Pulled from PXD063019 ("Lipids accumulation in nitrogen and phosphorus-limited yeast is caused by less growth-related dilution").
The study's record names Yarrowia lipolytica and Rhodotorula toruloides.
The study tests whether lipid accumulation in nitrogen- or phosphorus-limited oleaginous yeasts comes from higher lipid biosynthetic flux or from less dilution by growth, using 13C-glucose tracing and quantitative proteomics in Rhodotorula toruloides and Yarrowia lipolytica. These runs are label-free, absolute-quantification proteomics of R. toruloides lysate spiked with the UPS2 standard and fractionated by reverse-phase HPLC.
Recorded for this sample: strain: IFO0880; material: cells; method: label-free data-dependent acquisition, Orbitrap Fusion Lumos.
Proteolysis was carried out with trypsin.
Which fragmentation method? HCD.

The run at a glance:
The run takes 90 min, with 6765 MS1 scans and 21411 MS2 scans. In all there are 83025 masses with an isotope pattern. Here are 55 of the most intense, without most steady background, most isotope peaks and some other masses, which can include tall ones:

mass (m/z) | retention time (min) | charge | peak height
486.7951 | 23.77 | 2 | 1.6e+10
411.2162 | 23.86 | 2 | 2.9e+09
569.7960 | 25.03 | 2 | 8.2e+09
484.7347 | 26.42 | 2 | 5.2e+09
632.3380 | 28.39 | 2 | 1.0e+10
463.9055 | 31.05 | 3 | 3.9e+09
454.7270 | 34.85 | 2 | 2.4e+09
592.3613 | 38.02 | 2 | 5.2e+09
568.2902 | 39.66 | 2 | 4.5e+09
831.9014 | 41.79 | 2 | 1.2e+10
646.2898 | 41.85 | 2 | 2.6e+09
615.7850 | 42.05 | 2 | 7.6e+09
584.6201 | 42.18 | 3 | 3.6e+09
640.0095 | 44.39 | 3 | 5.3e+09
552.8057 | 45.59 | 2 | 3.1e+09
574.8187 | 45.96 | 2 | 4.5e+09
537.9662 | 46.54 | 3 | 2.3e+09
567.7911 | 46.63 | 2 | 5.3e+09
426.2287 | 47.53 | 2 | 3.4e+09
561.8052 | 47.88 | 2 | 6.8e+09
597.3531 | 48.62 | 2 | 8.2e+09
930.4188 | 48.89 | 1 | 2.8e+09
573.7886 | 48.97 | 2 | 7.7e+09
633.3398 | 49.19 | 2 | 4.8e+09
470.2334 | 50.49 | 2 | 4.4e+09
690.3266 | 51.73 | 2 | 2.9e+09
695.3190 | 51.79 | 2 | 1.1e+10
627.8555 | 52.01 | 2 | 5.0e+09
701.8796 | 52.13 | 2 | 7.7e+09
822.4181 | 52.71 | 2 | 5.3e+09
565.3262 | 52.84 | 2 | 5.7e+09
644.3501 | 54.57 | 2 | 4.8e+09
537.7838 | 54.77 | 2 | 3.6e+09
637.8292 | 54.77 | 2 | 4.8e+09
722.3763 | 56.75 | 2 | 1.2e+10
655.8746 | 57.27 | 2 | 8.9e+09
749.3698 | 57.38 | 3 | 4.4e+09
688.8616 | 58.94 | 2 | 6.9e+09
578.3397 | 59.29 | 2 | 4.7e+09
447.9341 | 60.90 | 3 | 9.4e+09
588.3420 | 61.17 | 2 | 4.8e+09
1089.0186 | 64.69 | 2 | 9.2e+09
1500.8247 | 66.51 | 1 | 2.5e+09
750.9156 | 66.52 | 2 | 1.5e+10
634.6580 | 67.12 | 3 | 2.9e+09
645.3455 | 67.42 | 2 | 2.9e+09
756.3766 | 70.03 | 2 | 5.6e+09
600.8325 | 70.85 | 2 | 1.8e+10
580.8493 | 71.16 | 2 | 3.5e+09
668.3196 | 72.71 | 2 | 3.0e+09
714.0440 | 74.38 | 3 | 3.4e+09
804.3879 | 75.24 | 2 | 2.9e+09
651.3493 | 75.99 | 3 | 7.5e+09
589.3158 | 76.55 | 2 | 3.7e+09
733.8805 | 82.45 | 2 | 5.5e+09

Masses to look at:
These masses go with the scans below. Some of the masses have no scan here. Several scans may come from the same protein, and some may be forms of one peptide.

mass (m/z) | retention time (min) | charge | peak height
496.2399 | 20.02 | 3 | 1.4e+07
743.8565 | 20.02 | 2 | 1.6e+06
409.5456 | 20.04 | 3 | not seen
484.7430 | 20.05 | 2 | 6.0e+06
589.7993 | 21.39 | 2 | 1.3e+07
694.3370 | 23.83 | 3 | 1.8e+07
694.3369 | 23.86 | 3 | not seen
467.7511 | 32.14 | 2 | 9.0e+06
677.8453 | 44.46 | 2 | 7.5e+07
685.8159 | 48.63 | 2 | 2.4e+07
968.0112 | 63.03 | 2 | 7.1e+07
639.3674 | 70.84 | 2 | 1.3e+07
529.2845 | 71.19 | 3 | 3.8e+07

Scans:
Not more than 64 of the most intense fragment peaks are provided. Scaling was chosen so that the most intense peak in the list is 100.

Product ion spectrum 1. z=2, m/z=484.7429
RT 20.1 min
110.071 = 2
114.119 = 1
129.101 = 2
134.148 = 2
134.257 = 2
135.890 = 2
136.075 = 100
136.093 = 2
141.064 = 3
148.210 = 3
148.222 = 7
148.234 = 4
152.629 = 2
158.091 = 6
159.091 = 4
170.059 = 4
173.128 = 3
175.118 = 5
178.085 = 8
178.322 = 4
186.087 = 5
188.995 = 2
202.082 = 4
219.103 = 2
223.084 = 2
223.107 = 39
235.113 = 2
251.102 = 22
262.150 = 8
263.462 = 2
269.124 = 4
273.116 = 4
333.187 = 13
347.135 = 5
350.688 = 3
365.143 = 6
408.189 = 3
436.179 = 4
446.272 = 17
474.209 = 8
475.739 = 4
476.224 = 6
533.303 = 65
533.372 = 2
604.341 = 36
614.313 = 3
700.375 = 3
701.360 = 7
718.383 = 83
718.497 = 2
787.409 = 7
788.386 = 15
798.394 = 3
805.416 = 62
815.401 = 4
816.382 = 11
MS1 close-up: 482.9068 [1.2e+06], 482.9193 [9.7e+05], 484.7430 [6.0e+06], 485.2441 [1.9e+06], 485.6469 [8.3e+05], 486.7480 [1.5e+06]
Interpreted peaks:
- 136.075: Y immonium
- 158.091: y1-NH3+
- 175.118: y1+
- 186.087: internal NA
- 202.082: internal SN
- 223.107: a2+
- 251.102: b2+
- 262.150: y2+
- 273.116: internal SNA
- 333.187: y3+
- 347.135: b3-H2O+
- 350.688: y7-H2O++
- 365.143: b3+
- 408.189: a4+
- 436.179: b4+
- 446.272: y4+
- 475.739: precursor-H2O++
- 476.224: precursor-NH3++
- 533.303: y5+
- 604.341: y6+
- 700.375: y7-H2O+
- 701.360: y7-NH3+
- 718.383: y7+
- 787.409: y8-H2O+
- 788.386: y8-NH3+
- 805.416: y8+
ID: YSNASLASR
Estimated confidence: 0.99
Source protein: FGENESH: predicted gene_12.306 protein (FGENESH: predicted gene_12.306, A0A0K3CPA6)

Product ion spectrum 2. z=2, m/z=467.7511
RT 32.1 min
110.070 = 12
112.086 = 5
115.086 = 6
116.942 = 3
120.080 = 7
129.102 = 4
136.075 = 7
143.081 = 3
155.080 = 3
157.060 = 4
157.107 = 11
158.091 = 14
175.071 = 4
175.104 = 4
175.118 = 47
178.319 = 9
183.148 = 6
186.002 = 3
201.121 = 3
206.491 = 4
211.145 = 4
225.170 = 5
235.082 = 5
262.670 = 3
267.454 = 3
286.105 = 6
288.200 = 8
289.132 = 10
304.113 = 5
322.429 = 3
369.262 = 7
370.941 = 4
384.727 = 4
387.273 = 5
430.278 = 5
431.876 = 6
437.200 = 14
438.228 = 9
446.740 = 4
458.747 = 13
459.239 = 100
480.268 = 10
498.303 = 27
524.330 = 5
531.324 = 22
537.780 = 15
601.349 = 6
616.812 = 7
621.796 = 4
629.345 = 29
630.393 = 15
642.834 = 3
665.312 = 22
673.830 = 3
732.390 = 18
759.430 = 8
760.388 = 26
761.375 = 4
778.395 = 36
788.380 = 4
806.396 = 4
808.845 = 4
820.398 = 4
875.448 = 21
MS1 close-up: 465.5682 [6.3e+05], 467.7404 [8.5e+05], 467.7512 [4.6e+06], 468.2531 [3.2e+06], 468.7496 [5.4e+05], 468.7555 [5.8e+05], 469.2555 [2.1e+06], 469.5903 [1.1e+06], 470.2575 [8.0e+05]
Interpreted peaks:
- 112.086: R-NH3 immonium
- 157.107: y1-H2O+
- 158.091: y1-NH3+
- 175.118: y1+
- 289.132: y2-NH3+
- 369.262: b3+
- 437.200: y3+
- 458.747: precursor-H2O++
- 459.239: precursor-NH3++
- 498.303: b4+
- 601.349: a5+
- 629.345: b5+
- 665.312: y5+
- 732.390: a6+
- 760.388: b6+
- 761.375: y6-NH3+
- 778.395: y6+
ID: RLVEMMR
Estimated confidence: 0.99
Source protein: Voltage gated chloride channel domain-containing protein (AAT19DRAFT_13261, A0A2T0AE05)

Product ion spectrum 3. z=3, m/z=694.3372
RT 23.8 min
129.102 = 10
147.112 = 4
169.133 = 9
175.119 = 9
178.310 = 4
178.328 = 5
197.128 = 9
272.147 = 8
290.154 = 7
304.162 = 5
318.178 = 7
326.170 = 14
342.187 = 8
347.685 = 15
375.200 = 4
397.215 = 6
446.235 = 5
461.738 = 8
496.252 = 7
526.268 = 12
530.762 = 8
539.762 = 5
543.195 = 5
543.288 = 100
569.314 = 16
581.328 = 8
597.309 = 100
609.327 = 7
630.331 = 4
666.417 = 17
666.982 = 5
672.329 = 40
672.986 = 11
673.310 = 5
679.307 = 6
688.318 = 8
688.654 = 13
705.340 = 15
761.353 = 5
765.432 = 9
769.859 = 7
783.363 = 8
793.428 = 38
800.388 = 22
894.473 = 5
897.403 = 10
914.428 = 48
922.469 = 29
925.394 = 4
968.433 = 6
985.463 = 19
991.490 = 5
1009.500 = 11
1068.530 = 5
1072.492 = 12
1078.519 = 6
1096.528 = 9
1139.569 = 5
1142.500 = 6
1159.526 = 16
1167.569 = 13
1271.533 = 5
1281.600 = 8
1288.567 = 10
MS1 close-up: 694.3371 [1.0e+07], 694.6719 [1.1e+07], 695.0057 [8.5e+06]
Interpreted peaks:
- 169.133: internal PV-CO
- 175.119: y1+
- 197.128: internal PV
- 272.147: y5++
- 290.154: b6-H2O++
- 304.162: y2+
- 326.170: internal PVE
- 342.187: b3+
- 347.685: b7++
- 375.200: y3+
- 397.215: b8++
- 446.235: y4+
- 461.738: b9++
- 496.252: b10-H2O++
- 526.268: b5+
- 539.762: b11-H2O++
- 543.288: y5+
- 569.314: a6+
- 597.309: b6+
- 672.329: y6+
- 688.654: precursor-NH3+++
- 705.340: b14++
- 761.353: b15-NH3++
- 765.432: a8+
- 769.859: b15++
- 783.363: y7-NH3+
- 793.428: b8+
- 800.388: y7+
- 894.473: a9+
- 897.403: y8-NH3+
- 914.428: y8+
- 922.469: b9+
- 968.433: y9-NH3+
- 985.463: y9+
- 991.490: b10-H2O+
- 1009.500: b10+
- 1072.492: y10+
- 1078.519: b11-H2O+
- 1096.528: b11+
- 1139.569: a12+
- 1142.500: y11-NH3+
- 1159.526: y11+
- 1167.569: b12+
- 1271.533: y12-NH3+
- 1281.600: b13+
- 1288.567: y12+
ID: RANPSAPVESSANQEPAAER
Estimated confidence: 0.99
Source protein: THO complex subunit 2 (FGENESH: predicted gene_6.356, A0A0K3CF41)

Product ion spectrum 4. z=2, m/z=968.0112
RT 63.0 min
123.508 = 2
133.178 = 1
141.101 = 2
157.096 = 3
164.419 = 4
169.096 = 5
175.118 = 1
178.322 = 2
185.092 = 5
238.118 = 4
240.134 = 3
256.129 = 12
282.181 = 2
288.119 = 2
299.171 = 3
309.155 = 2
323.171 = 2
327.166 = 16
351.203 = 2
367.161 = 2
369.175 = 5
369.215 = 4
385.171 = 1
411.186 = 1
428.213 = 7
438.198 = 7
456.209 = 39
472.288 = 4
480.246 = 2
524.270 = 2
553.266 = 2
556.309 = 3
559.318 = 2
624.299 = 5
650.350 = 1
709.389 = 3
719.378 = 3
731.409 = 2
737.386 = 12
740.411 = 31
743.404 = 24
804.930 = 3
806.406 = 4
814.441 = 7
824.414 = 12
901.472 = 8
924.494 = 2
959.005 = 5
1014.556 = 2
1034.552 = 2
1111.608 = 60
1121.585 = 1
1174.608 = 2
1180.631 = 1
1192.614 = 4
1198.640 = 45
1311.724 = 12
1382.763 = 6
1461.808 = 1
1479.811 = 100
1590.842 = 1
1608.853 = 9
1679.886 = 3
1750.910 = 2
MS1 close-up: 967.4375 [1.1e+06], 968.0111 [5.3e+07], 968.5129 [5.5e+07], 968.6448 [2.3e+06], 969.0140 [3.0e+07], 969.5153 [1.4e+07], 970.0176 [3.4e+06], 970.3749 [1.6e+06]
Interpreted peaks:
- 141.101: internal PA-CO
- 157.096: a2+
- 169.096: internal PA
- 175.118: y1+
- 185.092: b2+
- 238.118: b3-H2O+
- 240.134: internal PAA
- 256.129: b3+
- 282.181: internal PAL
- 299.171: a4+
- 309.155: b4-H2O+
- 327.166: b4+
- 369.175: internal PAAE
- 369.215: internal PALS
- 428.213: a5+
- 438.198: b5-H2O+
- 456.209: b5+
- 472.288: y4+
- 553.266: b6+
- 556.309: y11++
- 559.318: y5+
- 624.299: b7+
- 709.389: a8+
- 719.378: b8-H2O+
- 731.409: y15-H2O++
- 737.386: b8+
- 740.411: y15++
- 743.404: y7+
- 804.930: y16++
- 806.406: b9-H2O+
- 814.441: y8+
- 824.414: b9+
- 901.472: y9+
- 924.494: y19++
- 959.005: precursor-H2O++
- 1014.556: y10+
- 1034.552: b11+
- 1111.608: y11+
- 1121.585: b12+
- 1174.608: b13-H2O+
- 1180.631: y12-H2O+
- 1192.614: b13+
- 1198.640: y12+
- 1311.724: y13+
- 1382.763: y14+
- 1461.808: y15-H2O+
- 1479.811: y15+
- 1590.842: y16-H2O+
- 1608.853: y16+
- 1679.886: y17+
ID: SPAAEPALSPLSAPSSPSLR
Estimated confidence: 0.99
Source protein: Uncharacterized protein (FGENESH: predicted gene_7.135, A0A0K3CDT8)

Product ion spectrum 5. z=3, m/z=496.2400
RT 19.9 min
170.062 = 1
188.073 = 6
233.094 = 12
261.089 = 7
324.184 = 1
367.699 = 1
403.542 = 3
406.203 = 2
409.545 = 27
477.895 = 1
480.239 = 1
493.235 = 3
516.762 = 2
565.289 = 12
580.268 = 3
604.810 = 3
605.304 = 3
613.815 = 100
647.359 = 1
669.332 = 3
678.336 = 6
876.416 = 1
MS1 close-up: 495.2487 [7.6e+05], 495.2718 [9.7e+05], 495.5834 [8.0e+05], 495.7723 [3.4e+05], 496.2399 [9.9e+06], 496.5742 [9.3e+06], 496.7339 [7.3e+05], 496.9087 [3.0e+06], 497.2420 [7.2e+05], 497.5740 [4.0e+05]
Interpreted peaks:
- 233.094: a2+
- 261.089: b2+
- 406.203: y4+
- 409.545: y13+++
- 493.235: y5+
- 516.762: y11++
- 565.289: y12++
- 580.268: y6+
- 604.810: y13-H2O++
- 605.304: y13-NH3++
- 613.815: y13++
- 669.332: y14-H2O++
- 678.336: y14++
- 876.416: y10+
ID: MEPPRGPAASSGSSR
Estimated confidence: 0.99
Source protein: THO complex subunit 2 (FGENESH: predicted gene_6.356, A0A0K3CF41)

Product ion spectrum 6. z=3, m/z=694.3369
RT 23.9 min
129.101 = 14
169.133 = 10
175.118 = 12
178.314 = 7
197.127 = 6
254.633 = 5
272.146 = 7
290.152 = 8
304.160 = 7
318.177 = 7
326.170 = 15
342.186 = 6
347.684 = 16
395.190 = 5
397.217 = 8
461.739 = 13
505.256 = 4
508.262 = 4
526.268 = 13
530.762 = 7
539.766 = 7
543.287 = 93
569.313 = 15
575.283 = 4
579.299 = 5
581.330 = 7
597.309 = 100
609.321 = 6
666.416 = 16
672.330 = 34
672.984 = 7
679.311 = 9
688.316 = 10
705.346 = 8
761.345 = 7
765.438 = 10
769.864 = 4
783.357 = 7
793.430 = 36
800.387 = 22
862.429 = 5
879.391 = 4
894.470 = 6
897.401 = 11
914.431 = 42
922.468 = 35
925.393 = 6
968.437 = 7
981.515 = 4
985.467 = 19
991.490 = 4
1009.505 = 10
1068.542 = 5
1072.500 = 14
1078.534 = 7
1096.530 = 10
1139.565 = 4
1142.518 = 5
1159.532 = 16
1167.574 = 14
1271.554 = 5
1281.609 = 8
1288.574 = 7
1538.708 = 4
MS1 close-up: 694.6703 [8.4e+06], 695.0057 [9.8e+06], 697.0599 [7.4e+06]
Same precursor as scan 3 and at about the same time. The peaks in common include that scan's y5++, y6+, y7+, y8+, y9+, y10+, y11+ and y12+.
Interpreted peaks:
- 169.133: internal PV-CO
- 175.118: y1+
- 197.127: internal PV
- 254.633: b5-H2O++
- 272.146: y5++
- 290.152: b6-H2O++
- 304.160: y2+
- 326.170: internal PVE
- 342.186: b3+
- 347.684: b7++
- 397.217: b8++
- 461.739: b9++
- 505.256: b10++
- 508.262: b5-H2O+
- 526.268: b5+
- 539.766: b11-H2O++
- 543.287: y5+
- 569.313: a6+
- 575.283: b12-H2O++
- 579.299: b6-H2O+
- 597.309: b6+
- 672.330: y6+
- 705.346: b14++
- 761.345: b15-NH3++
- 765.438: a8+
- 769.864: b15++
- 783.357: y7-NH3+
- 793.430: b8+
- 800.387: y7+
- 897.401: y8-NH3+
- 914.431: y8+
- 922.468: b9+
- 968.437: y9-NH3+
- 981.515: a10+
- 985.467: y9+
- 991.490: b10-H2O+
- 1009.505: b10+
- 1068.542: a11+
- 1072.500: y10+
- 1078.534: b11-H2O+
- 1096.530: b11+
- 1159.532: y11+
- 1167.574: b12+
- 1271.554: y12-NH3+
- 1281.609: b13+
- 1288.574: y12+
- 1538.708: b15+
ID: RANPSAPVESSANQEPAAER
Estimated confidence: 0.99
Source protein: THO complex subunit 2 (FGENESH: predicted gene_6.356, A0A0K3CF41)

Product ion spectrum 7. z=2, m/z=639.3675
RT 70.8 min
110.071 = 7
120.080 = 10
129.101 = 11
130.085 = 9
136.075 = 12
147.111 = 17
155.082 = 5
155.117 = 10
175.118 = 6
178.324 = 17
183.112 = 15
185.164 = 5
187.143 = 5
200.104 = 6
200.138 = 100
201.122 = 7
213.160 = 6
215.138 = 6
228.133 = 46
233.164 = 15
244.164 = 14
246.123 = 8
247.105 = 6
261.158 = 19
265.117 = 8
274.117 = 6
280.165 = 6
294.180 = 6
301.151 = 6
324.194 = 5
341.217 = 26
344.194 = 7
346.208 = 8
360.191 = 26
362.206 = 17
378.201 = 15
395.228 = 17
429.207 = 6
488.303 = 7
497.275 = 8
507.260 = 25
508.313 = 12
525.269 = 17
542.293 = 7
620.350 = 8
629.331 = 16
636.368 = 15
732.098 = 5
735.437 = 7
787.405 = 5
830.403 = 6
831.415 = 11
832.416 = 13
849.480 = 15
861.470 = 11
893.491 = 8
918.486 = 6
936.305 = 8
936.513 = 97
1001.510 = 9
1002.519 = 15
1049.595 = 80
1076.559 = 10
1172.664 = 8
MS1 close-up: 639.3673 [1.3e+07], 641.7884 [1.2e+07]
Interpreted peaks: nothing assigned
ID: not identified

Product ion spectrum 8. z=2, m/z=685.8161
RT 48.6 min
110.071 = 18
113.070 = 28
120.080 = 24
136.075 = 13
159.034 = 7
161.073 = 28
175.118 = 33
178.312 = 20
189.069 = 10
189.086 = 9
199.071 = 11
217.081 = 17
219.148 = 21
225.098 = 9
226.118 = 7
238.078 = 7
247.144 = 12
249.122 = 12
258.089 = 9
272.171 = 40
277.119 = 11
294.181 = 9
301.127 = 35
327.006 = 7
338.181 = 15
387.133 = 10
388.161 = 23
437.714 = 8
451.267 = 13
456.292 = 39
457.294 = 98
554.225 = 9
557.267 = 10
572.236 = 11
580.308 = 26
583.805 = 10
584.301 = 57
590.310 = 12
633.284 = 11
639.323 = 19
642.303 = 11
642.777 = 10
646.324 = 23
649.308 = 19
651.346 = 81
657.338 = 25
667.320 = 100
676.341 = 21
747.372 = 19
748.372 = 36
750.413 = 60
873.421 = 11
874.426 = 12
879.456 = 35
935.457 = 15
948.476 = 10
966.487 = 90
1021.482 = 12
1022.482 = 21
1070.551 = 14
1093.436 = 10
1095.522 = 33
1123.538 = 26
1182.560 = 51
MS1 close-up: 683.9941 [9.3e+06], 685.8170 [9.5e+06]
Interpreted peaks:
- 136.075: Y immonium
- 161.073: a2+
- 175.118: y1+
- 189.069: b2+
- 258.089: b3-H2O+
- 338.181: y2+
- 387.133: b4-H2O+
- 451.267: y3+
- 580.308: y4+
- 651.346: y5+
- 750.413: y6+
- 879.456: y7+
- 948.476: y8-H2O+
- 966.487: y8+
- 1095.522: y9+
- 1182.560: y10+
ID: GMSESEVAEIYR
Estimated confidence: 0.99
Source protein: Vacuolar membrane protein (Rt10032_c18g6037, A0A511KNS4)

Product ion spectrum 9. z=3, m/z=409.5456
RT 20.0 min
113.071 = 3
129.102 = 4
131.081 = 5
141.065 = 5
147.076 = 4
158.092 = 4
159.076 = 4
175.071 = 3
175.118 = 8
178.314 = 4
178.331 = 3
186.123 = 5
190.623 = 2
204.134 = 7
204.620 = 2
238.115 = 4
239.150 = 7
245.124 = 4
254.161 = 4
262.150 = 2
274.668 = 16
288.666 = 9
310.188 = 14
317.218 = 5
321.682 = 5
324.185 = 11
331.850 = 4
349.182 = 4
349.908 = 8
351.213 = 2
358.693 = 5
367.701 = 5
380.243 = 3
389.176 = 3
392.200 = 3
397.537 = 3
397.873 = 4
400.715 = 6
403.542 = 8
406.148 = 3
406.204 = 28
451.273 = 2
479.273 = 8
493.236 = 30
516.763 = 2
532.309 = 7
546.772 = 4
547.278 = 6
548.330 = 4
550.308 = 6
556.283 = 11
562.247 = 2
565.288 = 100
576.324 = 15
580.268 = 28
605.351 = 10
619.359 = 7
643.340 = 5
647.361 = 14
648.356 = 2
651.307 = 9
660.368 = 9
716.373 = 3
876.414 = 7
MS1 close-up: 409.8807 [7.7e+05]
Compared with scan 5, the neutral mass is about 260.08 Da lighter. Shared peaks include scan 5's y4+, y5+, y6+, y10+, y11++ and y12++.
Interpreted peaks:
- 131.081: internal AS-CO
- 141.065: internal AS-H2O
- 147.076: internal SS-CO
- 158.092: y1-NH3+
- 159.076: internal AS
- 175.071: internal SS
- 175.118: y1+
- 204.620: b4++
- 238.115: y5-H2O++
- 245.124: y2-NH3+
- 254.161: internal PR
- 262.150: y2+
- 288.666: b6++
- 324.185: b7++
- 349.182: y3+
- 351.213: b3+
- 358.693: b8-H2O++
- 367.701: b8++
- 389.176: y4-NH3+
- 403.542: precursor-H2O+++
- 406.204: y4+
- 479.273: internal PRGPA
- 493.236: y5+
- 516.763: y11++
- 548.330: a6+
- 550.308: internal PRGPAA
- 556.283: y12-H2O++
- 565.288: y12++
- 576.324: b6+
- 580.268: y6+
- 647.361: b7+
- 651.307: y7+
- 876.414: y10+
ID: PPRGPAASSGSSR
Estimated confidence: 0.99
Source protein: THO complex subunit 2 (FGENESH: predicted gene_6.356, A0A0K3CF41)

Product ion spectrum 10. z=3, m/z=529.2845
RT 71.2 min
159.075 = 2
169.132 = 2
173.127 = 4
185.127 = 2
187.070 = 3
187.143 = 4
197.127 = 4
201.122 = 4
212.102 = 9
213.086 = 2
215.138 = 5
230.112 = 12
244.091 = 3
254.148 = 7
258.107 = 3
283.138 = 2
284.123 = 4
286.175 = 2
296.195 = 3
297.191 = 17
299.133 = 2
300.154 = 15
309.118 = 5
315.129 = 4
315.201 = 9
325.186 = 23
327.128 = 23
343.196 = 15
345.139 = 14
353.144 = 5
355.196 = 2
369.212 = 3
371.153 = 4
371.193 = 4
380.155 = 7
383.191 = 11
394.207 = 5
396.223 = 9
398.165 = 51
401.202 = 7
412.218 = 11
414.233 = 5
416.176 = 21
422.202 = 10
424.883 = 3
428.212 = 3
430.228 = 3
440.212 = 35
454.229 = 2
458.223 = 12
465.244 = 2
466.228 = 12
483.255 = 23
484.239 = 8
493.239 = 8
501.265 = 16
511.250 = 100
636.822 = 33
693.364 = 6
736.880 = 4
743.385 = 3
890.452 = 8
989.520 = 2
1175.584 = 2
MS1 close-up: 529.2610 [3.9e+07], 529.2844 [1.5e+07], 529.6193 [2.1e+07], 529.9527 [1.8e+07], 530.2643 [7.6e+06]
Interpreted peaks:
- 173.127: a2+
- 201.122: b2+
- 296.195: b3-H2O+
- 424.883: y11+++
- 636.822: y11++
- 693.364: y12++
- 736.880: y13++
- 743.385: y6+
- 890.452: y7+
- 989.520: y8+
- 1175.584: y10+
ID: LSLPDAVFSHQMIK
Estimated confidence: 0.90
Source protein: THO complex subunit 2 (FGENESH: predicted gene_6.356, A0A0K3CF41)

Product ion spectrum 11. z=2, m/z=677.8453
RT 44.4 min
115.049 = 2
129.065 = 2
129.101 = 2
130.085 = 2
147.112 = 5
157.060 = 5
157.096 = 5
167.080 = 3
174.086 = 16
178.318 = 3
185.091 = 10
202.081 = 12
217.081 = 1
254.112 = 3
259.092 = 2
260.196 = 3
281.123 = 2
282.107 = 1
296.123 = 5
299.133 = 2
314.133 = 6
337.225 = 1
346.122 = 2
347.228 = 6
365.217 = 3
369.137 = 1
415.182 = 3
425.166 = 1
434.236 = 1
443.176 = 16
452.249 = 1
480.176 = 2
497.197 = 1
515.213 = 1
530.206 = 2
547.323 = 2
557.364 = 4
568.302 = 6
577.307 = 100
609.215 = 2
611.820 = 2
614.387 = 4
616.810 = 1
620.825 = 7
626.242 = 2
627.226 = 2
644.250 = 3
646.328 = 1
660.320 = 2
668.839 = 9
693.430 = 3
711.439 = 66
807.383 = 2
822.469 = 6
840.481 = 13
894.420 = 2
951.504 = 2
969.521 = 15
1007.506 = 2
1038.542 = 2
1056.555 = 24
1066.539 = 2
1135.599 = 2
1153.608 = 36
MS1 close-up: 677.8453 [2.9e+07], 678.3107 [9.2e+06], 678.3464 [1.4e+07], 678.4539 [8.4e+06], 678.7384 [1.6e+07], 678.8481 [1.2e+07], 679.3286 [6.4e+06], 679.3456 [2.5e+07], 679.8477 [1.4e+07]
Interpreted peaks:
- 129.101: y1-H2O+
- 130.085: y1-NH3+
- 147.112: y1+
- 157.096: internal SP-CO
- 167.080: internal SP-H2O
- 174.086: a2+
- 185.091: internal SP
- 202.081: b2+
- 217.081: internal SE
- 259.092: internal EE
- 260.196: y2+
- 281.123: b3-H2O+
- 282.107: b3-NH3+
- 296.123: internal PSE-H2O
- 299.133: b3+
- 314.133: internal PSE
- 346.122: internal SEE
- 347.228: y3+
- 365.217: internal PGPL
- 369.137: b4-NH3+
- 443.176: internal PSEE
- 452.249: internal PGPLS
- 497.197: b5-H2O+
- 515.213: b5+
- 557.364: y5+
- 568.302: y11-H2O++
- 577.307: y11++
- 611.820: y12-H2O++
- 614.387: y6+
- 620.825: y12++
- 626.242: b6-H2O+
- 627.226: b6-NH3+
- 644.250: b6+
- 668.839: precursor-H2O++
- 693.430: y7-H2O+
- 711.439: y7+
- 822.469: y8-H2O+
- 840.481: y8+
- 951.504: y9-H2O+
- 969.521: y9+
- 1038.542: y10-H2O+
- 1056.555: y10+
- 1135.599: y11-H2O+
- 1153.608: y11+
ID: NSPSEEPGPLSIK
Estimated confidence: 0.99
Source protein: THO complex subunit 2 (FGENESH: predicted gene_6.356, A0A0K3CF41)

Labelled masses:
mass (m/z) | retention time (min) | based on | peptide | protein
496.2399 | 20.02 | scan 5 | MEPPRGPAASSGSSR | THO complex subunit 2 (A0A0K3CF41)
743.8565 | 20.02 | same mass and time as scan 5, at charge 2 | MEPPRGPAASSGSSR | THO complex subunit 2 (A0A0K3CF41)
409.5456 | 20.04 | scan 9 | PPRGPAASSGSSR | THO complex subunit 2 (A0A0K3CF41)
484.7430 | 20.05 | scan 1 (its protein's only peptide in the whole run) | YSNASLASR | FGENESH: predicted gene_12.306 protein (A0A0K3CPA6) (rests on one peptide)
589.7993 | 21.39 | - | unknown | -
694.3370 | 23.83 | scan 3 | RANPSAPVESSANQEPAAER | THO complex subunit 2 (A0A0K3CF41)
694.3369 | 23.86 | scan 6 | RANPSAPVESSANQEPAAER | THO complex subunit 2 (A0A0K3CF41)
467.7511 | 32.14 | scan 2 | RLVEMMR | Voltage gated chloride channel domain-containing protein (A0A2T0AE05)
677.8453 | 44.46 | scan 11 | NSPSEEPGPLSIK | THO complex subunit 2 (A0A0K3CF41)
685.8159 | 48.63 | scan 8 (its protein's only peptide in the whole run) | GMSESEVAEIYR | Vacuolar membrane protein (A0A511KNS4) (rests on one peptide)
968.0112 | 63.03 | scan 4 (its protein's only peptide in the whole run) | SPAAEPALSPLSAPSSPSLR | Uncharacterized protein (A0A0K3CDT8) (rests on one peptide)
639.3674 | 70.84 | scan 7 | unknown | -
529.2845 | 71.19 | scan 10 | LSLPDAVFSHQMIK | THO complex subunit 2 (A0A0K3CF41)

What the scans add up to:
- Scans 3, 5, 6, 9, 10 and 11: 5 peptides of THO complex subunit 2 (FGENESH: predicted gene_6.356, A0A0K3CF41). These scans cover residues 127-146, 1245-1258, 1561-1575 and 1892-1904 of its 1998 residues.